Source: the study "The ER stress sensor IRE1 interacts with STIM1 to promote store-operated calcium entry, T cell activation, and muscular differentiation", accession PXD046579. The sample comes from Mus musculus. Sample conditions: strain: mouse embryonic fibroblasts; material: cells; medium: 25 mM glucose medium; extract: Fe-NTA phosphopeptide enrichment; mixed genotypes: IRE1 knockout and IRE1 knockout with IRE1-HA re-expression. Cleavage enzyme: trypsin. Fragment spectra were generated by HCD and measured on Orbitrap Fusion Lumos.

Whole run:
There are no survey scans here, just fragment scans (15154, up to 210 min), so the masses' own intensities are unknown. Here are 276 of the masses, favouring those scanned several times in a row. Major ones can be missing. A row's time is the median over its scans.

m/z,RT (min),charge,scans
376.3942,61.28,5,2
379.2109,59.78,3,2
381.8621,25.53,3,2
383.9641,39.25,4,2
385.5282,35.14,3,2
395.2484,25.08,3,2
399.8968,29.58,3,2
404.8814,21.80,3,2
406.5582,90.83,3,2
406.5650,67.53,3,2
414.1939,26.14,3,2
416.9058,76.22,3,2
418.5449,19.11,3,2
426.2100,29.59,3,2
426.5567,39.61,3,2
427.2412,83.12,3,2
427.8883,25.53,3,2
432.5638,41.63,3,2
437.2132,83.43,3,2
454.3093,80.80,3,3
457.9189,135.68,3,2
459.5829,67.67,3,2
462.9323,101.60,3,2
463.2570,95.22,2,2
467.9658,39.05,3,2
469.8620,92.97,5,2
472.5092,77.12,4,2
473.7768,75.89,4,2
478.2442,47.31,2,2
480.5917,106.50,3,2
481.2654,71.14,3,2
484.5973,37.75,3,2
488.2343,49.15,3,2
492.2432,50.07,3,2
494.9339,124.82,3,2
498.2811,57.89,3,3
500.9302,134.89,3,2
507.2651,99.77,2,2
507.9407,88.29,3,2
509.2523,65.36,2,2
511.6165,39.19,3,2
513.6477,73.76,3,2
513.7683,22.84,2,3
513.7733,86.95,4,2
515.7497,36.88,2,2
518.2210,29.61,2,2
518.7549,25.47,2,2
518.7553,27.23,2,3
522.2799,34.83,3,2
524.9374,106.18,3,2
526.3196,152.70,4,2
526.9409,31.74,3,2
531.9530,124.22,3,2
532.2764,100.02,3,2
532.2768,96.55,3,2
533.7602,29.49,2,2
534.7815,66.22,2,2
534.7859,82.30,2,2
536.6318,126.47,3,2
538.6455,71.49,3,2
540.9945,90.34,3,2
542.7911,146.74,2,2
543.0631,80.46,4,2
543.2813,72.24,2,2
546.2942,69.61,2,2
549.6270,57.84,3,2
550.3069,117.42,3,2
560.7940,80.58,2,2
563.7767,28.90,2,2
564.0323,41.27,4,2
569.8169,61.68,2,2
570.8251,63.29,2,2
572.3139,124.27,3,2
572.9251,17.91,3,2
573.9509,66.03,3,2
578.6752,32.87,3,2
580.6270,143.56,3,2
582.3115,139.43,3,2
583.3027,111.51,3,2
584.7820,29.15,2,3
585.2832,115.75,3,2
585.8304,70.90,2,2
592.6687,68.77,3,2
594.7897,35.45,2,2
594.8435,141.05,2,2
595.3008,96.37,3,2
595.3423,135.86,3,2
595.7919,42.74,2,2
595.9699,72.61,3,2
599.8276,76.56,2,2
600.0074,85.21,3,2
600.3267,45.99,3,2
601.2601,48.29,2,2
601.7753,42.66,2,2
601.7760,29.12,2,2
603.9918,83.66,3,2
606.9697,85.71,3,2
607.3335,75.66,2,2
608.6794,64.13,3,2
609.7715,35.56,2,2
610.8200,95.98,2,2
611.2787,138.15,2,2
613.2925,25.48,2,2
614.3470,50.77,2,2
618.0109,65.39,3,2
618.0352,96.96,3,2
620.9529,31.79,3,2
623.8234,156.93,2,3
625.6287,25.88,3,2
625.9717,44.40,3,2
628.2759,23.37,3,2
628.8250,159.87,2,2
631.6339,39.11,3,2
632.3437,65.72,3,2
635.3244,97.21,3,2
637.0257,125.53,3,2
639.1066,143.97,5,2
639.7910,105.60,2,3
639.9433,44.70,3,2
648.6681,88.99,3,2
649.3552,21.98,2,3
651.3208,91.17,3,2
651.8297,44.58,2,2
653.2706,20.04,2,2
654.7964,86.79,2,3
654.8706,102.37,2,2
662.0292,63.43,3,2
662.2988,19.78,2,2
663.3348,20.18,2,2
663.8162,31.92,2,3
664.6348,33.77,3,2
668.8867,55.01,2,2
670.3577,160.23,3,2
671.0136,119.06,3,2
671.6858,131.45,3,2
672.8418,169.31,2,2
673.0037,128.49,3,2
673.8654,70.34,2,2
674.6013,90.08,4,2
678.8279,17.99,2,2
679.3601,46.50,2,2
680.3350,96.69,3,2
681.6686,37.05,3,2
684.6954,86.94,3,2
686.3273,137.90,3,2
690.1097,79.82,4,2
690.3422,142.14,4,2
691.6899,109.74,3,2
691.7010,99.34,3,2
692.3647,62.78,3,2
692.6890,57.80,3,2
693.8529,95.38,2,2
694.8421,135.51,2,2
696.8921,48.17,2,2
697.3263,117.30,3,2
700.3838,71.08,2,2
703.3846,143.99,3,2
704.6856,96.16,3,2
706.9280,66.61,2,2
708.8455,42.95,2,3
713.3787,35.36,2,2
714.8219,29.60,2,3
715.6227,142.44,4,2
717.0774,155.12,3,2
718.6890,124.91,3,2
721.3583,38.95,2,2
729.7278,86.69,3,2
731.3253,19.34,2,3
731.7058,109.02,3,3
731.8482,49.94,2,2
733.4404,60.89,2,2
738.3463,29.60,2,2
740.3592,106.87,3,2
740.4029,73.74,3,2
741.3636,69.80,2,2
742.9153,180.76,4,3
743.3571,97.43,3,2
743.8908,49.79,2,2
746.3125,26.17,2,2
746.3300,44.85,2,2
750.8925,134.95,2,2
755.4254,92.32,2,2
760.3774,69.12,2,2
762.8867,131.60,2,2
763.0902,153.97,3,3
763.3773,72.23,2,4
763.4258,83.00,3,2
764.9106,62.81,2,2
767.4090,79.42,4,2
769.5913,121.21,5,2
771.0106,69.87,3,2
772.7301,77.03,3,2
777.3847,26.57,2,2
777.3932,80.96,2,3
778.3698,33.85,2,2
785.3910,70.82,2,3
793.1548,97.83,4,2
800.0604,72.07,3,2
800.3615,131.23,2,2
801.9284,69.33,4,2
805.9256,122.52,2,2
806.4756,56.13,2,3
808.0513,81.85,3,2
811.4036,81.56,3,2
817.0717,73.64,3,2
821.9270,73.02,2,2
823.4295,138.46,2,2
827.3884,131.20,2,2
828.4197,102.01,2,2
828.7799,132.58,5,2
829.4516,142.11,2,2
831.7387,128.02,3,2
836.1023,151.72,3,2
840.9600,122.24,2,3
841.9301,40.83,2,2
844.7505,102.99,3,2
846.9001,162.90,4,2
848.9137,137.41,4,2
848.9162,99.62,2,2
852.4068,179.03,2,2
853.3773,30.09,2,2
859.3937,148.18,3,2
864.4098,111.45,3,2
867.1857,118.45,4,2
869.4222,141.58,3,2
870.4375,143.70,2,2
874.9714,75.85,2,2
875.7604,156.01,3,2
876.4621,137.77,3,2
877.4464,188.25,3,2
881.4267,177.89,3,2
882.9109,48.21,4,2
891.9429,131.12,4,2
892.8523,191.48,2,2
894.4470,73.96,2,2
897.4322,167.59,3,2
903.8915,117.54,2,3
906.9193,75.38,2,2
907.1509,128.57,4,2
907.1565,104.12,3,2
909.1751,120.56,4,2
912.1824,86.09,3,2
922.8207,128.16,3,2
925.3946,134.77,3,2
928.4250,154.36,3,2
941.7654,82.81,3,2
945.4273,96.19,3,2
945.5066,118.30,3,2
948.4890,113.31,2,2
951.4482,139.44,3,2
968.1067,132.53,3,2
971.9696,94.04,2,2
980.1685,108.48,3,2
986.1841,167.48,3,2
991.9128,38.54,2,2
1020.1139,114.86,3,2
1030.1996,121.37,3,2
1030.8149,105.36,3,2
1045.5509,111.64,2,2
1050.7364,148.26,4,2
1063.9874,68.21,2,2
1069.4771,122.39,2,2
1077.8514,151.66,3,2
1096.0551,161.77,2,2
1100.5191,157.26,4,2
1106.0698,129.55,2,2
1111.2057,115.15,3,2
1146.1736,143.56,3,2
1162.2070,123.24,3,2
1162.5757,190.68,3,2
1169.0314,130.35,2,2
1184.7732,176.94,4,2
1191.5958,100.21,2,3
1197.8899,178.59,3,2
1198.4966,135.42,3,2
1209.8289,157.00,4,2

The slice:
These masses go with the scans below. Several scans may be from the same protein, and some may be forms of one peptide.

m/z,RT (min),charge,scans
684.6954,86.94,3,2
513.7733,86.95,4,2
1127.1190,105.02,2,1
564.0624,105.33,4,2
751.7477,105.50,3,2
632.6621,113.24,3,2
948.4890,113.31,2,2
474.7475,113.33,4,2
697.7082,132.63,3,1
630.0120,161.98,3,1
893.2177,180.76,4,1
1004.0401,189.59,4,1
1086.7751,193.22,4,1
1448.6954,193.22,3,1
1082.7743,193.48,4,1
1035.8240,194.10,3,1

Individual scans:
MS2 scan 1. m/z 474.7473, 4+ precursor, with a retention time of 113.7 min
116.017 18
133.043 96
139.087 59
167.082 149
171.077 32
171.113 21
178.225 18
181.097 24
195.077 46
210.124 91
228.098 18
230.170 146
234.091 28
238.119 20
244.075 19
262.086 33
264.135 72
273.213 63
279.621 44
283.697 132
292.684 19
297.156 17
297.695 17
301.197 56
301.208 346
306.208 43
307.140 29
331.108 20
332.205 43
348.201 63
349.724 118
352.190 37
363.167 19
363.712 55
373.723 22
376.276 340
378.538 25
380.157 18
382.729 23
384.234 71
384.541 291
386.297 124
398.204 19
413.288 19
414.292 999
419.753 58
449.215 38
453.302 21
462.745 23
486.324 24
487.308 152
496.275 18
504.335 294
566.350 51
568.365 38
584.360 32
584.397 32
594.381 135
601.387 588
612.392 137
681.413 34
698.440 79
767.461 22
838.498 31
Call: (tmt)-ALPTC(cam)TSAS(ph)PPQK(tmt) (confidence 99%)
From: Cellular tumor antigen p53 (Tp53, P02340)
Labelled peaks: 414.292 (b(2)), 601.387 (y(3)), 301.208 (b(1)), 376.276 (y(1)), 504.335 (y(2)), 487.308 (y(2)-NH3), 230.170 (tag ion), 612.392 (b(4)), 594.381 (b(4)-H2O), 386.297 (a(2)), 349.724 (y(4)++), 133.043 (immonium C(cam)), 698.440 (y(4)), 384.234 (y(5)-H3PO4++), 273.213 (a(1)), 419.753 (y(6)-H3PO4++), 301.197 (y(3)++), 681.413 (y(4)-NH3), 262.086 (int. TC(cam)), 584.360 (y(3)-NH3), 584.397 (a(4)), 838.498 (y(6)-H3PO4), 234.091 (int. TC(cam)-CO), 486.324 (y(2)-H2O), 767.461 (y(5)-H3PO4), 292.684 (y(3)-NH3++), 244.075 (int. TC(cam)-H2O)

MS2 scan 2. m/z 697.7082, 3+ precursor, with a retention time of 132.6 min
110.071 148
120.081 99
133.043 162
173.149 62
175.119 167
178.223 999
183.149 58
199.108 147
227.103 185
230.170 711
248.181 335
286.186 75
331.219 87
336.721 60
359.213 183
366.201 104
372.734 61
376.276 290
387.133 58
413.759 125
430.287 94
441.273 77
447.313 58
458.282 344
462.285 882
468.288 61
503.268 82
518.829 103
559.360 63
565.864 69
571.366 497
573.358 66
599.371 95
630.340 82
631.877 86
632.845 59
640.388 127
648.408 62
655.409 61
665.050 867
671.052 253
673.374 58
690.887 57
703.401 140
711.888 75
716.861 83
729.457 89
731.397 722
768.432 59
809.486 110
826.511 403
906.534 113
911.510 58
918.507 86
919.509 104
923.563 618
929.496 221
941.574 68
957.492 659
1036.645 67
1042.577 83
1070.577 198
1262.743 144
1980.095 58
Call: (tmt)-EVLC(cam)PELPPGS(ph)AK(tmt)R (confidence 99%)
From: Cellular tumor antigen p53 (Tp53, P02340)
Labelled peaks: 462.285 (y(7)-H3PO4++), 665.050 (prec-H3PO4+++), 731.397 (b(4)), 230.170 (tag ion), 957.492 (b(6)), 923.563 (y(7)-H3PO4), 571.366 (b(3)), 826.511 (y(6)-H3PO4), 458.282 (b(2)), 929.496 (a(6)), 1070.577 (b(7)), 227.103 (int. PE), 359.213 (b(1)), 175.119 (y(1)), 133.043 (immonium C(cam)), 199.108 (int. PE-CO), 1262.743 (y(10)-H3PO4), 703.401 (a(4)), 413.759 (y(6)-H3PO4++), 518.829 (y(8)-H3PO4++), 430.287 (a(2)), 729.457 (y(5)-H3PO4), 331.219 (a(1)), 631.877 (y(10)-H3PO4++), 1042.577 (a(7)), 711.888 (y(11)-H3PO4++), 1036.645 (y(8)-H3PO4), 336.721 (y(4)-H3PO4++), 768.432 (y(12)-H3PO4++), 387.133 (int. C(cam)PE)

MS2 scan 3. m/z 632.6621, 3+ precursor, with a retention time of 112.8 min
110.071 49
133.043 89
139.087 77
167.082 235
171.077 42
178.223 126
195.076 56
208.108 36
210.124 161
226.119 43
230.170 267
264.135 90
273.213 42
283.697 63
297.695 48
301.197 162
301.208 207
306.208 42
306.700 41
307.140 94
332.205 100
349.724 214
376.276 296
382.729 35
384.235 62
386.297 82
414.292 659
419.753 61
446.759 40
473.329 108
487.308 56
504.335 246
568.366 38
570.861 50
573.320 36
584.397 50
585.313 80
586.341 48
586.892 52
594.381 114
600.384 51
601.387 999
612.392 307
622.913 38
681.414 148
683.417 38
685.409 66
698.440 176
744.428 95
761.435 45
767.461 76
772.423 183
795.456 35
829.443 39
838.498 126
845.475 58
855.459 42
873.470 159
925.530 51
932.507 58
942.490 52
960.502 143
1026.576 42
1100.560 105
The same neutral mass as scan 1, at another charge. The peaks in common include scan 1's b(2), b(4), y(1), y(2), y(3), y(3)++, y(4) and y(4)++.
Call: (tmt)-ALPTC(cam)TSAS(ph)PPQK(tmt) (confidence 99%)
From: Cellular tumor antigen p53 (Tp53, P02340)
Labelled peaks: 601.387 (y(3)), 414.292 (b(2)), 612.392 (b(4)), 376.276 (y(1)), 230.170 (tag ion), 504.335 (y(2)), 349.724 (y(4)++), 301.208 (b(1)), 772.423 (b(5)), 698.440 (y(4)), 301.197 (y(3)++), 873.470 (b(6)), 681.414 (y(4)-NH3), 960.502 (b(7)), 838.498 (y(6)-H3PO4), 594.381 (b(4)-H2O), 1100.560 (b(9)-H3PO4), 744.428 (a(5)), 133.043 (immonium C(cam)), 386.297 (a(2)), 767.461 (y(5)-H3PO4), 384.235 (y(5)-H3PO4++), 419.753 (y(6)-H3PO4++), 932.507 (a(7)), 845.475 (a(6)), 487.308 (y(2)-NH3), 942.490 (b(7)-H2O), 925.530 (y(7)-H3PO4), 584.397 (a(4)), 226.119 (int. PQ), 273.213 (a(1)), 1026.576 (y(8)-H3PO4), 855.459 (b(6)-H2O)

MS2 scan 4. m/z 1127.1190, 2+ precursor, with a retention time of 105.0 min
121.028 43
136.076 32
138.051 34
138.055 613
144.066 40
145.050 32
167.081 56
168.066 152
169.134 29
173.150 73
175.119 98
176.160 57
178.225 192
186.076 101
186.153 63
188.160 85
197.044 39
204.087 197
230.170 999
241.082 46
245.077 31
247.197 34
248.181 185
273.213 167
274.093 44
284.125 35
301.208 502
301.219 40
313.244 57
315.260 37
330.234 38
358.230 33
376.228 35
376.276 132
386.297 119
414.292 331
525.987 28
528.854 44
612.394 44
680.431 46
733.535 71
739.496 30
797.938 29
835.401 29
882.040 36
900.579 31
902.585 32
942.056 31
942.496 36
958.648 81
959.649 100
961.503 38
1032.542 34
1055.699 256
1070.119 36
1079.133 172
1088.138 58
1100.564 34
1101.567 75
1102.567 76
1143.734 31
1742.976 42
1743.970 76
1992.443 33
Relative to scan 3, this peptide measures about 357.26 Da heavier. Recurring here: that scan's b(1), b(2), b(4) and y(1). Shifted by that mass: that scan's y(3) to 958.648 (y(4) here), y(4) to 1055.699 (y(5) here).
Call: (tmt)-ALPTC(cam)TSAS(ph)PPQK(tmt)K(tmt) (confidence 65%); (tmt)-ALPTC(cam)TS(ph)ASPPQK(tmt)K(tmt) (confidence 20%); (tmt)-ALPTC(cam)T(ph)SASPPQK(tmt)K(tmt) (confidence 15%)
The fragments leave the site open.
From: Cellular tumor antigen p53 (Tp53, P02340)
Labelled peaks (first sequence): 230.170 (tag ion), 301.208 (b(1)), 414.292 (b(2)), 1055.699 (y(5)), 273.213 (a(1)), 376.276 (y(1)), 386.297 (a(2)), 958.648 (y(4)), 733.535 (y(2)), 680.431 (int. PPQK(tmt)), 612.394 (b(4)), 942.496 (b(7)-H2O), 1100.564 (b(9)-H3PO4)

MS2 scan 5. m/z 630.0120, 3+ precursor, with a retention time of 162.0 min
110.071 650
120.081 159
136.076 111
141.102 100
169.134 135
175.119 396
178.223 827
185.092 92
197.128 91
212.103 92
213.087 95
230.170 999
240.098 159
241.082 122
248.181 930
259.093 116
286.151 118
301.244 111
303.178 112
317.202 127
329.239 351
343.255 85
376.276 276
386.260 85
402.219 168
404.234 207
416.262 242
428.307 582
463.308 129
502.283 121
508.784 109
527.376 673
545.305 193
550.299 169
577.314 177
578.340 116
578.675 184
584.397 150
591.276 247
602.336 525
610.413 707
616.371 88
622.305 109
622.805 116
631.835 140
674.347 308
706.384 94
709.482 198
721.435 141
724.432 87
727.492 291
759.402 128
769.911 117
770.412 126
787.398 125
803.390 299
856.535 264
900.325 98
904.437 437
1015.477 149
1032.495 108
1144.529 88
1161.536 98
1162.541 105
Call: (tmt)-VVVTVEQTEEELQR (confidence 99%)
From: Serine palmitoyltransferase 1 (Sptlc1, O35704)
Labelled peaks: 230.170 (tag ion), 610.413 (b(4)-H2O), 527.376 (b(3)), 428.307 (b(2)), 904.437 (y(7)), 175.119 (y(1)), 329.239 (b(1)), 674.347 (y(5)), 803.390 (y(6)), 727.492 (b(5)), 856.535 (b(6)), 416.262 (y(3)), 709.482 (b(5)-H2O), 545.305 (y(4)), 1015.477 (y(8)-NH3), 286.151 (y(2)-NH3), 303.178 (y(2)), 301.244 (a(1)), 1032.495 (y(8)), 1162.541 (y(9) isotope), 1161.536 (y(9))

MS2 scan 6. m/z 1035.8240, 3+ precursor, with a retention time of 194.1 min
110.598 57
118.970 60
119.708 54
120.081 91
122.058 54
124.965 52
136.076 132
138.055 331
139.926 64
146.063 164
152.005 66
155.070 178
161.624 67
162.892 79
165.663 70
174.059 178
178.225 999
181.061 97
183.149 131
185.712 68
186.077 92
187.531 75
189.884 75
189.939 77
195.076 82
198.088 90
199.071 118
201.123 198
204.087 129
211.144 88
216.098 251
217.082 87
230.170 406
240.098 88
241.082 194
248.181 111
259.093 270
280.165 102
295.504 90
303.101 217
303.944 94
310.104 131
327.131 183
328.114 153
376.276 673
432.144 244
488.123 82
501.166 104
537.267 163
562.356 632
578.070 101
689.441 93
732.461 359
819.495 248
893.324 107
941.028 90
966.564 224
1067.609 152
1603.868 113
Call: (ac)-MEESQSDISLELPLS(ph)QETFSGLWK(tmt) (confidence 40%); (ac)-MEESQSDIS(ph)LELPLSQETFSGLWK(tmt) (confidence 15%); (ac)-MEES(ph)QSDISLELPLSQETFSGLWK(tmt) (confidence 15%); (ac)-MEESQS(ph)DISLELPLSQETFSGLWK(tmt) (confidence 15%)
The fragments leave the site open.
From: Cellular tumor antigen p53 (Tp53, P02340)
Labelled peaks (first sequence): 376.276 (y(1)), 562.356 (y(2)), 230.170 (tag ion), 732.461 (y(4)), 819.495 (y(5)), 432.144 (b(3)), 966.564 (y(6)), 303.101 (b(2)), 174.059 (b(1)), 146.063 (a(1)), 1067.609 (y(7)), 1603.868 (y(12)-H3PO4), 501.166 (b(4)-H2O), 120.081 (immonium F)

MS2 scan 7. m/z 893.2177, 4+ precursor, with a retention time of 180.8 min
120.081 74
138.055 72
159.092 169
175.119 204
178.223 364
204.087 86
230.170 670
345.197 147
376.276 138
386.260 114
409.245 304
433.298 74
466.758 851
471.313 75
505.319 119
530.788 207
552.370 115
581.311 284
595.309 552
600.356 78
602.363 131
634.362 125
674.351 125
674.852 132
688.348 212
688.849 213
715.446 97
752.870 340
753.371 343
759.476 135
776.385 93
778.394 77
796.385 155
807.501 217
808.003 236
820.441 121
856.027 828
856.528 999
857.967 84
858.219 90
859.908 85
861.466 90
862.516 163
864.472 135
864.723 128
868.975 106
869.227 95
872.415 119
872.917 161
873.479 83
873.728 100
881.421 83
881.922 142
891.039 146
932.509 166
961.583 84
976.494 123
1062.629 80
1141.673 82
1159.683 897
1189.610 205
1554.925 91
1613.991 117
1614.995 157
Call: (tmt)-DK(tmt)DDQEWESTS(ph)PPK(tmt)PTVFISGVIAR (confidence 85%); (tmt)-DK(tmt)DDQEWEST(ph)SPPK(tmt)PTVFISGVIAR (confidence 10%)
The fragments leave the site open.
From: Death-associated protein 1 (Dap, Q91XC8)
Labelled peaks (first sequence): 856.528 (y(14)++ isotope), 1159.683 (y(11)), 466.758 (b(4)++), 856.027 (y(14)++), 230.170 (tag ion), 595.309 (b(6)++), 753.371 (b(8)++ isotope), 752.870 (b(8)++), 409.245 (b(3)++), 808.003 (y(13)++ isotope), 807.501 (y(13)++), 688.849 (b(7)++ isotope), 688.348 (b(7)++), 530.788 (b(5)++), 1189.610 (b(6)), 175.119 (y(1)), 159.092 (immonium W), 932.509 (b(4)), 862.516 (y(8)), 1614.995 (y(13) isotope), 796.385 (b(9)++), 345.197 (b(1)), 881.922 (b(11)-H3PO4++ isotope), 602.363 (y(6)), 1613.991 (y(13)), 552.370 (int. PPK(tmt)), 715.446 (y(7)), 961.583 (y(9)), 881.421 (b(11)-H3PO4++), 1141.673 (y(11)-H2O), 1062.629 (y(10)), 120.081 (immonium F)

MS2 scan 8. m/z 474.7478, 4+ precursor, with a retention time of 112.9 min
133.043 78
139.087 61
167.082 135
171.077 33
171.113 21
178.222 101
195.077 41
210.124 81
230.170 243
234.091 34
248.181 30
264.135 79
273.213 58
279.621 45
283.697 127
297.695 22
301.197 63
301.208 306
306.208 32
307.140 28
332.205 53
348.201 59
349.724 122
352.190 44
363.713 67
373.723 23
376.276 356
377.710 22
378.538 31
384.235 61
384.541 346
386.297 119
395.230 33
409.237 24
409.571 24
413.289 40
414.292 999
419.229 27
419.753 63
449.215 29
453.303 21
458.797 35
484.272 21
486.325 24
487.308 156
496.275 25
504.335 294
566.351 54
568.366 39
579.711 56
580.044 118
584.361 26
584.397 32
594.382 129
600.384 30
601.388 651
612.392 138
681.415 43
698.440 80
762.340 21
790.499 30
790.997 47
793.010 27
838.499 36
Same precursor as scan 1. Recurring here: that scan's b(2), b(4), y(1), y(2), y(3), y(3)++, y(4) and y(4)++.
Call: (tmt)-ALPTC(cam)TSAS(ph)PPQK(tmt) (confidence 98%)
From: Cellular tumor antigen p53 (Tp53, P02340)
Labelled peaks: 414.292 (b(2)), 601.388 (y(3)), 376.276 (y(1)), 301.208 (b(1)), 504.335 (y(2)), 230.170 (tag ion), 487.308 (y(2)-NH3), 612.392 (b(4)), 594.382 (b(4)-H2O), 349.724 (y(4)++), 386.297 (a(2)), 698.440 (y(4)), 133.043 (immonium C(cam)), 419.753 (y(6)-H3PO4++), 301.197 (y(3)++), 384.235 (y(5)-H3PO4++), 273.213 (a(1)), 681.415 (y(4)-NH3), 838.499 (y(6)-H3PO4), 584.397 (a(4)), 584.361 (y(3)-NH3), 486.325 (y(2)-H2O)

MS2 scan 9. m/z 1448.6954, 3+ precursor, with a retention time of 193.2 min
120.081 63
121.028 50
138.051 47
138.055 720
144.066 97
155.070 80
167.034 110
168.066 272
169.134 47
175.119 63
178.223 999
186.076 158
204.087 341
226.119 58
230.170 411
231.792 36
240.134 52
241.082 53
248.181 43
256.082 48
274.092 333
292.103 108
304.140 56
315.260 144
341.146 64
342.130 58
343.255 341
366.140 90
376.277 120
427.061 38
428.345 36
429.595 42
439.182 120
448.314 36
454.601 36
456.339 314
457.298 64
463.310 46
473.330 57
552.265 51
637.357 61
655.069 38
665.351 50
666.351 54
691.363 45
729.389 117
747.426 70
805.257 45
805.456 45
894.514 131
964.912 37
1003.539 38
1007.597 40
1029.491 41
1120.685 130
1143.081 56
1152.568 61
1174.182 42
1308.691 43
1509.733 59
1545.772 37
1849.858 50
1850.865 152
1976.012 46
Call: (tmt)-LLPPEDILPS(ph)PHC(cam)M(ox)DDLLLPQDVEEFFEGPSEALR (confidence 90%)
From: Cellular tumor antigen p53 (Tp53, P02340)
Labelled peaks: 230.170 (tag ion), 343.255 (b(1)), 456.339 (b(2)), 315.260 (a(1)), 894.514 (b(6)), 1120.685 (b(8)), 439.182 (int. PPED), 729.389 (y(7)), 341.146 (int. PQD), 175.119 (y(1)), 120.081 (immonium F), 1152.568 (y(10)), 1509.733 (y(13)), 342.130 (int. PED), 552.265 (int. PPEDI), 1849.858 (y(16)), 665.351 (int. PPEDIL), 1029.491 (b(16)-H3PO4++), 1007.597 (b(7)), 428.345 (a(2))

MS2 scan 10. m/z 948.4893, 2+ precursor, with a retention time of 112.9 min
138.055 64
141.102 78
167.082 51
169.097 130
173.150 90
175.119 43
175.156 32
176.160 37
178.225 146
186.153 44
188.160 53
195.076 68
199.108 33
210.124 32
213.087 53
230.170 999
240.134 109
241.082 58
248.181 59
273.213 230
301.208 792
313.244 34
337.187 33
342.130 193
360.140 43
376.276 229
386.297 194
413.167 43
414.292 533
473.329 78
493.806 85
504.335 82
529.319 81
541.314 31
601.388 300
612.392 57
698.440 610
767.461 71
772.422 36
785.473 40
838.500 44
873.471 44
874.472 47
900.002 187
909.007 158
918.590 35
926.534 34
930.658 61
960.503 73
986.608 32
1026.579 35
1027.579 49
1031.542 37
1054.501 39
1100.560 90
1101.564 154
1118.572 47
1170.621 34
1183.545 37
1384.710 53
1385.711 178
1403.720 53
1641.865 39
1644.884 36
Same neutral mass as scan 3, at another charge and at about the same time. Recurring here: scan 3's b(4), b(5), b(6), b(7), y(1), y(2), y(3) and y(4).
Call: (tmt)-ALPTC(cam)TSAS(ph)PPQK(tmt) (confidence 99%)
From: Cellular tumor antigen p53 (Tp53, P02340)
Labelled peaks: 230.170 (tag ion), 301.208 (b(1)), 698.440 (y(4)), 414.292 (b(2)), 601.388 (y(3)), 273.213 (a(1)), 376.276 (y(1)), 386.297 (a(2)), 1100.560 (b(9)-H3PO4), 504.335 (y(2)), 960.503 (b(7)), 767.461 (y(5)-H3PO4), 612.392 (b(4)), 1384.710 (y(11)-H3PO4), 874.472 (b(6) isotope), 873.471 (b(6)), 838.500 (y(6)-H3PO4), 1031.542 (b(8)), 772.422 (b(5)), 1026.579 (y(8)-H3PO4), 199.108 (int. PT)

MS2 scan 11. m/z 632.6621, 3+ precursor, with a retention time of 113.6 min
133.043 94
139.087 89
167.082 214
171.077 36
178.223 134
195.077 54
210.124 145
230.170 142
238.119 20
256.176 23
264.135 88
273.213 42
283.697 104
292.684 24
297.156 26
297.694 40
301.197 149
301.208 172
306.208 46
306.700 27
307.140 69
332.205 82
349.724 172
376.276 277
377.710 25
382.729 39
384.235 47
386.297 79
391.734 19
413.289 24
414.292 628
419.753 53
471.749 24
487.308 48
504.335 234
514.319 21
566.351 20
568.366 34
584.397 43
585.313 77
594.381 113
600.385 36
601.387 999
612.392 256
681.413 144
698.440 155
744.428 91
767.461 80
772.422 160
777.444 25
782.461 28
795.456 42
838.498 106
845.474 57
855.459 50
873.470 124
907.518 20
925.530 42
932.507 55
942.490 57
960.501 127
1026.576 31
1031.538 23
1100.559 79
The same precursor as scan 3. Shared peaks include scan 3's b(6), b(7), y(1), y(2), y(3), y(3)++, y(4) and y(4)++.
Call: (tmt)-ALPTC(cam)TSAS(ph)PPQK(tmt) (confidence 99%)
From: Cellular tumor antigen p53 (Tp53, P02340)
Labelled peaks: 601.387 (y(3)), 414.292 (b(2)), 376.276 (y(1)), 612.392 (b(4)), 504.335 (y(2)), 349.724 (y(4)++), 301.208 (b(1)), 772.422 (b(5)), 698.440 (y(4)), 301.197 (y(3)++), 681.413 (y(4)-NH3), 230.170 (tag ion), 960.501 (b(7)), 873.470 (b(6)), 594.381 (b(4)-H2O), 838.498 (y(6)-H3PO4), 133.043 (immonium C(cam)), 744.428 (a(5)), 767.461 (y(5)-H3PO4), 1100.559 (b(9)-H3PO4), 386.297 (a(2)), 942.490 (b(7)-H2O), 845.474 (a(6)), 932.507 (a(7)), 419.753 (y(6)-H3PO4++), 855.459 (b(6)-H2O), 487.308 (y(2)-NH3), 384.235 (y(5)-H3PO4++), 584.397 (a(4)), 273.213 (a(1)), 925.530 (y(7)-H3PO4), 1026.576 (y(8)-H3PO4), 292.684 (y(3)-NH3++), 1031.538 (b(8))

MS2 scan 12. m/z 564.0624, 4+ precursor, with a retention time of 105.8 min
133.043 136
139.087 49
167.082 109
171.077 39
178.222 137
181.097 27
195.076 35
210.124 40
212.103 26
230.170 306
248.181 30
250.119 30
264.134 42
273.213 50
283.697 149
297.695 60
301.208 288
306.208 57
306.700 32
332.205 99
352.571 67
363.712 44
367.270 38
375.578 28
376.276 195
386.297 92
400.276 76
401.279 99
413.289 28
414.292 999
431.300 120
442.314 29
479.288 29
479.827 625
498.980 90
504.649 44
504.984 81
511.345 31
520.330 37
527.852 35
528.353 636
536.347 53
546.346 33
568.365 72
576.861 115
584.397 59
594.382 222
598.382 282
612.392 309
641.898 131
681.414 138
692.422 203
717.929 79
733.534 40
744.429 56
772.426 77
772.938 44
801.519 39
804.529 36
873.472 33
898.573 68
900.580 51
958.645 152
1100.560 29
Relative to scan 3, the neutral mass is about 357.26 Da heavier. Shared peaks include scan 3's b(1), b(2), b(4), b(5), b(6) and y(1). Shifted by that mass, divided by the ion's charge: that scan's y(3) to 958.645 (y(4) here), y(3)++ to 479.827 (y(4)++ here), y(4)++ to 528.353 (y(5)++ here).
Call: (tmt)-ALPTC(cam)TSAS(ph)PPQK(tmt)K(tmt) (confidence 95%); (tmt)-ALPTC(cam)TS(ph)ASPPQK(tmt)K(tmt) (confidence 5%)
The fragments leave the site open.
From: Cellular tumor antigen p53 (Tp53, P02340)
Labelled peaks (first sequence): 414.292 (b(2)), 528.353 (y(5)++), 479.827 (y(4)++), 612.392 (b(4)), 230.170 (tag ion), 301.208 (b(1)), 598.382 (y(7)-H3PO4++), 594.382 (b(4)-H2O), 692.422 (y(9)-H3PO4++), 376.276 (y(1)), 958.645 (y(4)), 133.043 (immonium C(cam)), 641.898 (y(8)-H3PO4++), 431.300 (y(3)++), 386.297 (a(2)), 772.426 (b(5)), 352.571 (y(5)+++), 584.397 (a(4)), 744.429 (a(5)), 273.213 (a(1)), 733.534 (y(2)), 367.270 (y(2)++), 873.472 (b(6)), 511.345 (b(3)), 1100.560 (b(9)-H3PO4)

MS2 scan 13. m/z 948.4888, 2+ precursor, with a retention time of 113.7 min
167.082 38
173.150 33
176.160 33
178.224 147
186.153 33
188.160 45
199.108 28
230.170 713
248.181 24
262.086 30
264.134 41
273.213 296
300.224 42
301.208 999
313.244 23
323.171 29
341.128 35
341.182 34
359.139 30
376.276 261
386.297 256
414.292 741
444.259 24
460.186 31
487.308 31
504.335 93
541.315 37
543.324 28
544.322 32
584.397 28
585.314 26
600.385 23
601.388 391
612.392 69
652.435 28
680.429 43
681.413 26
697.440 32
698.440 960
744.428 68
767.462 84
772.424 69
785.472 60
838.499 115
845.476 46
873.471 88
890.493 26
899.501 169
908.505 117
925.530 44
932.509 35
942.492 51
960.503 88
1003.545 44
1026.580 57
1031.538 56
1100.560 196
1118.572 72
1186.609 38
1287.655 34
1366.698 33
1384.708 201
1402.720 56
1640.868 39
The same neutral mass as scan 8, in a different charge state. Shared peaks include scan 8's b(1), b(2), b(4), y(1), y(2), y(3) and y(4).
Call: (tmt)-ALPTC(cam)TSAS(ph)PPQK(tmt) (confidence 99%)
From: Cellular tumor antigen p53 (Tp53, P02340)
Labelled peaks: 301.208 (b(1)), 698.440 (y(4)), 414.292 (b(2)), 230.170 (tag ion), 601.388 (y(3)), 273.213 (a(1)), 376.276 (y(1)), 386.297 (a(2)), 1384.708 (y(11)-H3PO4), 1100.560 (b(9)-H3PO4), 899.501 (prec-H3PO4++), 838.499 (y(6)-H3PO4), 504.335 (y(2)), 873.471 (b(6)), 960.503 (b(7)), 767.462 (y(5)-H3PO4), 612.392 (b(4)), 772.424 (b(5)), 744.428 (a(5)), 1026.580 (y(8)-H3PO4), 1031.538 (b(8)), 942.492 (b(7)-H2O), 845.476 (a(6)), 925.530 (y(7)-H3PO4), 1003.545 (a(8)), 680.429 (y(4)-H2O), 1186.609 (y(9)-H3PO4), 932.509 (a(7)), 341.128 (int. PTC(cam)-H2O), 1287.655 (y(10)-H3PO4), 487.308 (y(2)-NH3), 460.186 (int. PTC(cam)T), 262.086 (int. TC(cam)), 359.139 (int. PTC(cam)), 323.171 (int. PPQ), 584.397 (a(4)), 199.108 (int. PT), 681.413 (y(4)-NH3)

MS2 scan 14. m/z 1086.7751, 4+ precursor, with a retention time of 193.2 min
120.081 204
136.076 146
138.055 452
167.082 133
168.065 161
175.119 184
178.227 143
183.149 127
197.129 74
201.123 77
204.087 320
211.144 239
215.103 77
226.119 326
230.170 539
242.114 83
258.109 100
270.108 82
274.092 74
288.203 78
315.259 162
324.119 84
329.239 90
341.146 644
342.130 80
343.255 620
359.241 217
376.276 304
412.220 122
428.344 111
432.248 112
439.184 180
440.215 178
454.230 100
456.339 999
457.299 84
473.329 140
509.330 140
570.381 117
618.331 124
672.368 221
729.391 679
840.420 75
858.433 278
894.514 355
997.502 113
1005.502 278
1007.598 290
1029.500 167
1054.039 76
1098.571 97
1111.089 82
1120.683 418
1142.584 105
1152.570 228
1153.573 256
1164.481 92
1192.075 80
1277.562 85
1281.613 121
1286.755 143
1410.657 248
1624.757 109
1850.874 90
The same neutral mass as scan 9, in a different charge state and at about the same time. The peaks in common include scan 9's b(1), b(2), b(6), b(7), b(8), y(1), y(7) and y(10).
Call: (tmt)-LLPPEDILPS(ph)PHC(cam)M(ox)DDLLLPQDVEEFFEGPSEALR (confidence 99%)
From: Cellular tumor antigen p53 (Tp53, P02340)
Labelled peaks: 456.339 (b(2)), 729.391 (y(7)), 341.146 (int. PQD), 343.255 (b(1)), 230.170 (tag ion), 1120.683 (b(8)), 894.514 (b(6)), 226.119 (int. PQ), 1007.598 (b(7)), 1005.502 (y(9)), 858.433 (y(8)), 1153.573 (y(10) isotope), 1410.657 (y(12)), 211.144 (int. LP), 1152.570 (y(10)), 672.368 (y(6)), 359.241 (y(3)), 120.081 (immonium F), 175.119 (y(1)), 439.184 (int. PPED), 440.215 (int. PQDV), 1029.500 (b(16)-H3PO4++), 315.259 (a(1)), 1286.755 (b(10)-H3PO4), 183.149 (int. LP-CO), 1281.613 (y(11)), 428.344 (a(2)), 1624.757 (y(14)), 1142.584 (b(18)-H3PO4++), 454.230 (int. LPQD), 324.119 (int. PED-H2O), 242.114 (int. GPS), 342.130 (int. PED), 288.203 (y(2)), 215.103 (int. DV), 840.420 (y(8)-H2O)

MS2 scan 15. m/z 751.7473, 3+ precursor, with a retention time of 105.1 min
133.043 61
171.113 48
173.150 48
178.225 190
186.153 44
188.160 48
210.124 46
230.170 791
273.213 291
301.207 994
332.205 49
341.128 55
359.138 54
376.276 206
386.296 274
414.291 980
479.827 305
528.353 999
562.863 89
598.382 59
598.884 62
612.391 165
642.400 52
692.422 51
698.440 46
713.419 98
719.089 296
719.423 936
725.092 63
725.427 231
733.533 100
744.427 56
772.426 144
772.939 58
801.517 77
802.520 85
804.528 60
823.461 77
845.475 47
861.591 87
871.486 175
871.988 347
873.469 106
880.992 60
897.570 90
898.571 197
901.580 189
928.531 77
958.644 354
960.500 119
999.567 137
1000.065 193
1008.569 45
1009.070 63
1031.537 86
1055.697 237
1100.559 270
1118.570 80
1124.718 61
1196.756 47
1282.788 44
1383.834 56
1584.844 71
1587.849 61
The same neutral mass as scan 12, at another charge. Shared peaks include that scan's b(4), b(5), b(6), y(1), y(2), y(4), y(4)++ and y(5)++.
Call: (tmt)-ALPTC(cam)TSAS(ph)PPQK(tmt)K(tmt) (confidence 99%)
From: Cellular tumor antigen p53 (Tp53, P02340)
Labelled peaks: 528.353 (y(5)++), 301.207 (b(1)), 414.291 (b(2)), 230.170 (tag ion), 958.644 (y(4)), 871.988 (y(12)-H3PO4++ isotope), 479.827 (y(4)++), 719.089 (prec-H3PO4+++), 273.213 (a(1)), 386.296 (a(2)), 1100.559 (b(9)-H3PO4), 1055.697 (y(5)), 376.276 (y(1)), 871.486 (y(12)-H3PO4++), 612.391 (b(4)), 772.426 (b(5)), 960.500 (b(7)), 873.469 (b(6)), 733.533 (y(2)), 562.863 (y(6)-H3PO4++), 861.591 (y(3)), 1031.537 (b(8)), 598.884 (y(7)-H3PO4++ isotope), 1124.718 (y(6)-H3PO4), 133.043 (immonium C(cam)), 598.382 (y(7)-H3PO4++), 744.427 (a(5)), 1383.834 (y(9)-H3PO4), 341.128 (int. PTC(cam)-H2O), 359.138 (int. PTC(cam)), 692.422 (y(9)-H3PO4++), 845.475 (a(6)), 1282.788 (y(8)-H3PO4)

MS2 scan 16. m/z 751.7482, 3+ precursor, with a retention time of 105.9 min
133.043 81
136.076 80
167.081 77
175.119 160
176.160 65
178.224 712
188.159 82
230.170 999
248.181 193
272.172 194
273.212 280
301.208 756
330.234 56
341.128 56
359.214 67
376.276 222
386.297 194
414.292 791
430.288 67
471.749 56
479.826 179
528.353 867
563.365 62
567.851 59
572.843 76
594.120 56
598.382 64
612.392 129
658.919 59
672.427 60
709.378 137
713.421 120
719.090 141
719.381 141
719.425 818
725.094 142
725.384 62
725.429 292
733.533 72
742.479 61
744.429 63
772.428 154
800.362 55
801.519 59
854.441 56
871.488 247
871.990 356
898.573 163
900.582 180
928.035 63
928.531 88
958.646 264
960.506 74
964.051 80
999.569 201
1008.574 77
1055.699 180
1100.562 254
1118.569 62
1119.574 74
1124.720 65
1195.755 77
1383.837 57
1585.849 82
Same neutral mass as scan 12, in a different charge state and at about the same time. Recurring here: scan 12's b(2), b(4), b(5), y(1), y(2), y(4), y(4)++ and y(5)++.
Call: (tmt)-ALPTC(cam)TSAS(ph)PPQK(tmt)K(tmt) (confidence 98%)
From: Cellular tumor antigen p53 (Tp53, P02340)
Labelled peaks: 230.170 (tag ion), 528.353 (y(5)++), 414.292 (b(2)), 301.208 (b(1)), 871.990 (y(12)-H3PO4++ isotope), 273.212 (a(1)), 958.646 (y(4)), 1100.562 (b(9)-H3PO4), 871.488 (y(12)-H3PO4++), 376.276 (y(1)), 386.297 (a(2)), 1055.699 (y(5)), 479.826 (y(4)++), 772.428 (b(5)), 719.090 (prec-H3PO4+++), 612.392 (b(4)), 928.531 (y(13)-H3PO4++ isotope), 133.043 (immonium C(cam)), 1195.755 (y(7)-H3PO4), 960.506 (b(7)), 733.533 (y(2)), 1124.720 (y(6)-H3PO4), 598.382 (y(7)-H3PO4++), 744.429 (a(5)), 928.035 (y(13)-H3PO4++), 1383.837 (y(9)-H3PO4)

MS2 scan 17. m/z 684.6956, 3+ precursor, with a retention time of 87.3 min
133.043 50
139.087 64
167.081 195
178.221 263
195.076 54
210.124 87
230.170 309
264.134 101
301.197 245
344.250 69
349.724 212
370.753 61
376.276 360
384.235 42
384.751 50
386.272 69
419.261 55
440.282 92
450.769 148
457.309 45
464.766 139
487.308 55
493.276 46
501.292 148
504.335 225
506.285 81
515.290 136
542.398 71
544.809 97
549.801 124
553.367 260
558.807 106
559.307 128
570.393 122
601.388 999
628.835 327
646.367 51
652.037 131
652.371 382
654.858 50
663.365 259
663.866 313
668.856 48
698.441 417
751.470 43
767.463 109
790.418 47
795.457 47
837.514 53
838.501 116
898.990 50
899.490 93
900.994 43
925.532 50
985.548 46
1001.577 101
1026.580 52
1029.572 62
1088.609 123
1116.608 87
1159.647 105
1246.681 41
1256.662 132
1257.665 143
Relative to scan 3, the neutral mass is about 156.10 Da heavier. Recurring here: scan 3's y(1), y(2), y(3), y(3)++, y(4) and y(4)++. Moved by the same mass: that scan's b(1) to 457.309 (b(2) here), b(2) to 570.393 (b(3) here), b(6) to 1029.572 (b(7) here), b(7) to 1116.608 (b(8) here).
Call: (tmt)-RALPTC(cam)TSAS(ph)PPQK(tmt) (confidence 99%)
From: Cellular tumor antigen p53 (Tp53, P02340)
Labelled peaks: 601.388 (y(3)), 698.441 (y(4)), 376.276 (y(1)), 628.835 (b(10)-H3PO4++), 230.170 (tag ion), 553.367 (b(3)-NH3), 301.197 (y(3)++), 504.335 (y(2)), 349.724 (y(4)++), 1257.665 (b(10)-H3PO4 isotope), 464.766 (b(6)++), 515.290 (b(7)++), 1256.662 (b(10)-H3PO4), 652.037 (prec-H3PO4+++), 559.307 (b(8)++ isotope), 549.801 (b(8)-H2O++), 1088.609 (a(8)), 570.393 (b(3)), 838.501 (y(6)-H3PO4), 767.463 (y(5)-H3PO4), 558.807 (b(8)++), 1001.577 (a(7)), 440.282 (b(2)-NH3), 1116.608 (b(8)), 506.285 (b(7)-H2O++), 542.398 (a(3)), 386.272 (b(1)), 1029.572 (b(7)), 487.308 (y(2)-NH3), 1026.580 (y(8)-H3PO4), 925.532 (y(7)-H3PO4), 133.043 (immonium C(cam)), 384.751 (b(5)++), 457.309 (b(2)), 751.470 (b(5)-NH3), 384.235 (y(5)-H3PO4++)

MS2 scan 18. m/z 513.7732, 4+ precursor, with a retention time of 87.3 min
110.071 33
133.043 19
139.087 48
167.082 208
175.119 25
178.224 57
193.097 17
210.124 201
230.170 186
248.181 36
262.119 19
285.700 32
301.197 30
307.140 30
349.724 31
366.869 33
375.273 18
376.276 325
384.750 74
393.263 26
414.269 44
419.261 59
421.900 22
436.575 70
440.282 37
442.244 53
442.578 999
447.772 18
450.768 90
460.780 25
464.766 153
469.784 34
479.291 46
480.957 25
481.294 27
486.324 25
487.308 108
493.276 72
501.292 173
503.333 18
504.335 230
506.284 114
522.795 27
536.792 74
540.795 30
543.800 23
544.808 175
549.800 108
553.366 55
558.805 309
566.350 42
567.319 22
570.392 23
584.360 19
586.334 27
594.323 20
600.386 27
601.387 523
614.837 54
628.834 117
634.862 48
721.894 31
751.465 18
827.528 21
The same neutral mass as scan 17, at another charge and at about the same time. Recurring here: scan 17's b(5)++, b(6)++, b(8)++, y(1), y(2), y(3), y(3)++ and y(4)++.
Call: (tmt)-RALPTC(cam)TSAS(ph)PPQK(tmt) (confidence 70%); (tmt)-RALPTC(cam)T(ph)SASPPQK(tmt) (confidence 25%); (tmt)-RALPTC(cam)TS(ph)ASPPQK(tmt) (confidence 5%)
The fragments leave the site open.
From: Cellular tumor antigen p53 (Tp53, P02340)
Labelled peaks (first sequence): 601.387 (y(3)), 376.276 (y(1)), 558.805 (b(8)++), 504.335 (y(2)), 230.170 (tag ion), 464.766 (b(6)++), 628.834 (b(10)-H3PO4++), 506.284 (b(7)-H2O++), 487.308 (y(2)-NH3), 549.800 (b(8)-H2O++), 384.750 (b(5)++), 553.366 (b(3)-NH3), 440.282 (b(2)-NH3), 285.700 (b(3)++), 349.724 (y(4)++), 301.197 (y(3)++), 486.324 (y(2)-H2O), 570.392 (b(3)), 594.323 (b(9)++), 133.043 (immonium C(cam)), 584.360 (y(3)-NH3), 751.465 (b(5)-NH3)

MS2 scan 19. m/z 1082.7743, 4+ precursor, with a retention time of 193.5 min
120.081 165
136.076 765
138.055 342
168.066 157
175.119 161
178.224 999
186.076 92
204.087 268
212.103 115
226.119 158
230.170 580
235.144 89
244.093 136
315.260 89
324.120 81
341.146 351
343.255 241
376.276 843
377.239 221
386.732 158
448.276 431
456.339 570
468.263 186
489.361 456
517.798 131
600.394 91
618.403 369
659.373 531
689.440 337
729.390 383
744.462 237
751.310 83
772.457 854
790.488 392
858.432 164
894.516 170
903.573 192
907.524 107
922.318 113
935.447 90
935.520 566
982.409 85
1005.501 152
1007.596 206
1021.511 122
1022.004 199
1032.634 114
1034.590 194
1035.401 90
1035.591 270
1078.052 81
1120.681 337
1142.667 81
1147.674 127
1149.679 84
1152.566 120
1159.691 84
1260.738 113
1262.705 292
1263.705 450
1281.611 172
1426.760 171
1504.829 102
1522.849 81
Compared with scan 9, this peptide measures about 16.00 Da lighter. Recurring here: scan 9's b(1), b(2), b(6), b(7), b(8), y(1), y(7) and y(10).
Call: (tmt)-LLPPEDILPS(ph)PHC(cam)MDDLLLPQDVEEFFEGPSEALR (confidence 90%)
From: Cellular tumor antigen p53 (Tp53, P02340)
Labelled peaks: 230.170 (tag ion), 456.339 (b(2)), 729.390 (y(7)), 1120.681 (b(8)), 343.255 (b(1)), 1007.596 (b(7)), 1281.611 (y(11)), 894.516 (b(6)), 120.081 (immonium F), 858.432 (y(8)), 175.119 (y(1)), 1005.501 (y(9)), 1152.566 (y(10)), 315.260 (a(1)), 1078.052 (b(17)-H3PO4++)

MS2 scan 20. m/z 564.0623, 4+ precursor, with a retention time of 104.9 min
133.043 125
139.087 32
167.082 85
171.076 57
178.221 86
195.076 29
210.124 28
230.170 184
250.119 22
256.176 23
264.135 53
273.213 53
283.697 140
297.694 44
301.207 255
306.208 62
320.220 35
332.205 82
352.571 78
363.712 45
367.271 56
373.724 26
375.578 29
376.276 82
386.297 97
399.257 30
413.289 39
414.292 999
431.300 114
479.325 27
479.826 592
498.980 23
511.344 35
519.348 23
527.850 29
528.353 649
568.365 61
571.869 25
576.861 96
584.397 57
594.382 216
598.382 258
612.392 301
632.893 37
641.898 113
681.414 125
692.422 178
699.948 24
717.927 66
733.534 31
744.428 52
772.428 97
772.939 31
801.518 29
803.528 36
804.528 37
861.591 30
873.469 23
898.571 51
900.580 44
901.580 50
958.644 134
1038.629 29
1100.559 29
The same neutral mass as scan 15, in a different charge state and at about the same time. The peaks in common include that scan's b(5), b(6), y(1), y(2), y(3), y(4), y(4)++ and y(5)++.
Call: (tmt)-ALPTC(cam)TSAS(ph)PPQK(tmt)K(tmt) (confidence 65%); (tmt)-ALPTC(cam)TS(ph)ASPPQK(tmt)K(tmt) (confidence 35%)
The fragments leave the site open.
From: Cellular tumor antigen p53 (Tp53, P02340)
Labelled peaks (first sequence): 414.292 (b(2)), 528.353 (y(5)++), 479.826 (y(4)++), 612.392 (b(4)), 598.382 (y(7)-H3PO4++), 301.207 (b(1)), 594.382 (b(4)-H2O), 230.170 (tag ion), 692.422 (y(9)-H3PO4++), 958.644 (y(4)), 133.043 (immonium C(cam)), 431.300 (y(3)++), 641.898 (y(8)-H3PO4++), 386.297 (a(2)), 772.428 (b(5)), 376.276 (y(1)), 352.571 (y(5)+++), 584.397 (a(4)), 367.271 (y(2)++), 273.213 (a(1)), 744.428 (a(5)), 320.220 (y(4)+++), 511.344 (b(3)), 733.534 (y(2)), 861.591 (y(3)), 1100.559 (b(9)-H3PO4), 873.469 (b(6))

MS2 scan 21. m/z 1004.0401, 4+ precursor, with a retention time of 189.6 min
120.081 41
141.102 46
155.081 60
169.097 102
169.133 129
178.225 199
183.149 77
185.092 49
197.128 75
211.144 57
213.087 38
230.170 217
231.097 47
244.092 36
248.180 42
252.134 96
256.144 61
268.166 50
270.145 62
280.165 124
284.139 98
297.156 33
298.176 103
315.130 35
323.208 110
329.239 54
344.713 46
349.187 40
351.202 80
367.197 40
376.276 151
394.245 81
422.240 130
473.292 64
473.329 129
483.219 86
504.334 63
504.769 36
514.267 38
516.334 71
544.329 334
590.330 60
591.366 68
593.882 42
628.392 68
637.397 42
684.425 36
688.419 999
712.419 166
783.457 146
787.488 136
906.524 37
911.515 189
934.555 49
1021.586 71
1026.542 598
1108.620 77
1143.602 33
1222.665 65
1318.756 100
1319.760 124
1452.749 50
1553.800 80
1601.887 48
Call: (tmt)-VSGAPAAQDPVTETPGPVAPAPATPWPLSSFVPSQK(tmt) (confidence 99%)
From: Cellular tumor antigen p53 (Tp53, P02340)
Labelled peaks: 688.419 (y(4)), 1026.542 (b(9)), 544.329 (b(4)), 230.170 (tag ion), 911.515 (b(8)), 712.419 (b(6)), 376.276 (y(1)), 783.457 (b(7)), 787.488 (y(5)), 422.240 (int. PGPVA), 169.133 (int. PV-CO), 280.165 (int. PVT-H2O), 1319.760 (y(10) isotope), 298.176 (int. PVT), 169.097 (int. AP), 1318.756 (y(10)), 284.139 (int. PW), 252.134 (int. PGP), 483.219 (int. PAAQD), 394.245 (y(5)++), 1553.800 (b(14)), 351.202 (int. PGPV), 183.149 (int. PL-CO), 1108.620 (y(8)), 197.128 (int. PV), 1021.586 (y(7)), 516.334 (a(4)), 591.366 (y(3)), 1222.665 (b(11)), 473.292 (b(3)), 504.334 (y(2)), 270.145 (int. PAT), 256.144 (int. PW-CO), 155.081 (int. PG), 211.144 (int. PL), 329.239 (b(1)), 1452.749 (b(13)), 268.166 (int. PVA), 934.555 (y(6)), 185.092 (int. PS), 1601.887 (y(12)), 231.097 (int. TE), 344.713 (y(4)++), 141.102 (int. AP-CO), 120.081 (immonium F), 367.197 (int. PATP), 213.087 (int. DP), 244.092 (int. QD), 684.425 (a(6)), 315.130 (int. AQD), 297.156 (int. GAPA)

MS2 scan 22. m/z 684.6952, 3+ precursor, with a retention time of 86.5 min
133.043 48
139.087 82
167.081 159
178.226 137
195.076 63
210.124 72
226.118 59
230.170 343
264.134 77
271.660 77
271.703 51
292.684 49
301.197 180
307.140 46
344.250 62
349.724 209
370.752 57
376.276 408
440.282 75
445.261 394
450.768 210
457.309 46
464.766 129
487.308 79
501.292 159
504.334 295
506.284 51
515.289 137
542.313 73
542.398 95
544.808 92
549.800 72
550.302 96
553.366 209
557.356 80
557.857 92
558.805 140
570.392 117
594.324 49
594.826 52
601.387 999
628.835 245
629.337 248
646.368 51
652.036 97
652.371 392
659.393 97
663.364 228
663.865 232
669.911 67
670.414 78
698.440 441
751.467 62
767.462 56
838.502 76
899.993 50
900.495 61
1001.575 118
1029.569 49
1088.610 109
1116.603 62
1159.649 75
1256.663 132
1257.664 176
Same precursor as scan 17. The peaks in common include that scan's b(8), b(8)++, y(1), y(2), y(3), y(3)++, y(4) and y(4)++.
Call: (tmt)-RALPTC(cam)TSAS(ph)PPQK(tmt) (confidence 99%)
From: Cellular tumor antigen p53 (Tp53, P02340)
Labelled peaks: 601.387 (y(3)), 698.440 (y(4)), 376.276 (y(1)), 230.170 (tag ion), 504.334 (y(2)), 629.337 (b(10)-H3PO4++ isotope), 628.835 (b(10)-H3PO4++), 553.366 (b(3)-NH3), 349.724 (y(4)++), 301.197 (y(3)++), 1257.664 (b(10)-H3PO4 isotope), 558.805 (b(8)++), 515.289 (b(7)++), 1256.663 (b(10)-H3PO4), 464.766 (b(6)++), 1001.575 (a(7)), 570.392 (b(3)), 1088.610 (a(8)), 652.036 (prec-H3PO4+++), 550.302 (b(8)-H2O++ isotope), 542.398 (a(3)), 487.308 (y(2)-NH3), 838.502 (y(6)-H3PO4), 440.282 (b(2)-NH3), 549.800 (b(8)-H2O++), 751.467 (b(5)-NH3), 1116.603 (b(8)), 226.118 (int. PQ), 767.462 (y(5)-H3PO4), 594.826 (b(9)++ isotope), 506.284 (b(7)-H2O++), 1029.569 (b(7)), 292.684 (y(3)-NH3++), 594.324 (b(9)++), 133.043 (immonium C(cam)), 457.309 (b(2))

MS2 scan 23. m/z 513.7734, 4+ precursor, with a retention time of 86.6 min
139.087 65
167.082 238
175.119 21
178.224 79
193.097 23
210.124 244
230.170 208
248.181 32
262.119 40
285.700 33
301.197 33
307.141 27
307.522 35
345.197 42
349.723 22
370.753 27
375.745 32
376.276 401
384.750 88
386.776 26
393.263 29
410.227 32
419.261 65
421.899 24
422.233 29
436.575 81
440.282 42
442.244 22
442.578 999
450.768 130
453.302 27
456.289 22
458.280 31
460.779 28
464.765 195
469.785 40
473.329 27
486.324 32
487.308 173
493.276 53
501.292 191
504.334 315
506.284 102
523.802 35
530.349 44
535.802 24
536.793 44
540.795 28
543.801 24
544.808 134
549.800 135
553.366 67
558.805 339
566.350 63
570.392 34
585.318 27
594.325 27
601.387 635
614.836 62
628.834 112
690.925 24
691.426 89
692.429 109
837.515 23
Call: (tmt)-RALPTC(cam)T(ph)SASPPQK(tmt) (confidence 50%); (tmt)-RALPTC(cam)TSAS(ph)PPQK(tmt) (confidence 30%); (tmt)-RALPTC(cam)TS(ph)ASPPQK(tmt) (confidence 10%); (tmt)-RALPT(ph)C(cam)TSASPPQK(tmt) (confidence 5%)
The fragments leave the site open.
From: Cellular tumor antigen p53 (Tp53, P02340)
Labelled peaks (first sequence): 601.387 (y(3)), 376.276 (y(1)), 504.334 (y(2)), 230.170 (tag ion), 464.765 (b(6)++), 487.308 (y(2)-NH3), 549.800 (b(8)-H3PO4++), 628.834 (b(10)-H3PO4++), 506.284 (b(7)-H3PO4++), 384.750 (b(5)++), 553.366 (b(3)-NH3), 440.282 (b(2)-NH3), 570.392 (b(3)), 285.700 (b(3)++), 301.197 (y(3)++), 375.745 (b(5)-H2O++), 486.324 (y(2)-H2O), 585.318 (b(9)-H3PO4++), 349.723 (y(4)++)

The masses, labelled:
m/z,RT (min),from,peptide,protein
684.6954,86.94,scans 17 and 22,(tmt)-RALPTC(cam)TSAS(ph)PPQK(tmt),Tp53
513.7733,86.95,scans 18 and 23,(tmt)-RALPTC(cam)TSAS(ph)PPQK(tmt) (site uncertain),Tp53
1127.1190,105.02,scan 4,(tmt)-ALPTC(cam)TSAS(ph)PPQK(tmt)K(tmt) (site uncertain),Tp53
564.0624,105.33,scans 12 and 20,(tmt)-ALPTC(cam)TSAS(ph)PPQK(tmt)K(tmt) (site uncertain),Tp53
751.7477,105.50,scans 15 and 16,(tmt)-ALPTC(cam)TSAS(ph)PPQK(tmt)K(tmt),Tp53
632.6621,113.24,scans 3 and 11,(tmt)-ALPTC(cam)TSAS(ph)PPQK(tmt),Tp53
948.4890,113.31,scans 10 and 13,(tmt)-ALPTC(cam)TSAS(ph)PPQK(tmt),Tp53
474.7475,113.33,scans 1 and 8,(tmt)-ALPTC(cam)TSAS(ph)PPQK(tmt),Tp53
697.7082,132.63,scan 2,(tmt)-EVLC(cam)PELPPGS(ph)AK(tmt)R,Tp53
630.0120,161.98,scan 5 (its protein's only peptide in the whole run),(tmt)-VVVTVEQTEEELQR,Sptlc1 (rests on one peptide)
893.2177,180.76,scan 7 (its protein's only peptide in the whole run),(tmt)-DK(tmt)DDQEWESTS(ph)PPK(tmt)PTVFISGVIAR (site uncertain),Dap (rests on one peptide)
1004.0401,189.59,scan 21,(tmt)-VSGAPAAQDPVTETPGPVAPAPATPWPLSSFVPSQK(tmt),Tp53
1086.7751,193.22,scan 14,(tmt)-LLPPEDILPS(ph)PHC(cam)M(ox)DDLLLPQDVEEFFEGPSEALR,Tp53
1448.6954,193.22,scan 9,(tmt)-LLPPEDILPS(ph)PHC(cam)M(ox)DDLLLPQDVEEFFEGPSEALR,Tp53
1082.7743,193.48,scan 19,(tmt)-LLPPEDILPS(ph)PHC(cam)MDDLLLPQDVEEFFEGPSEALR,Tp53
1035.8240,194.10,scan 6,(ac)-MEESQSDISLELPLS(ph)QETFSGLWK(tmt) (site uncertain),Tp53

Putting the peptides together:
- Scans 1, 2, 3, 4, 6, 8, 9, 10, 11, 12, 13, 14, 15, 16, 17, 18, 19, 20, 21, 22 and 23: 7 peptides of Cellular tumor antigen p53 (Tp53, P02340). These scans cover residues 4-98 and 290-317 of its 390 residues.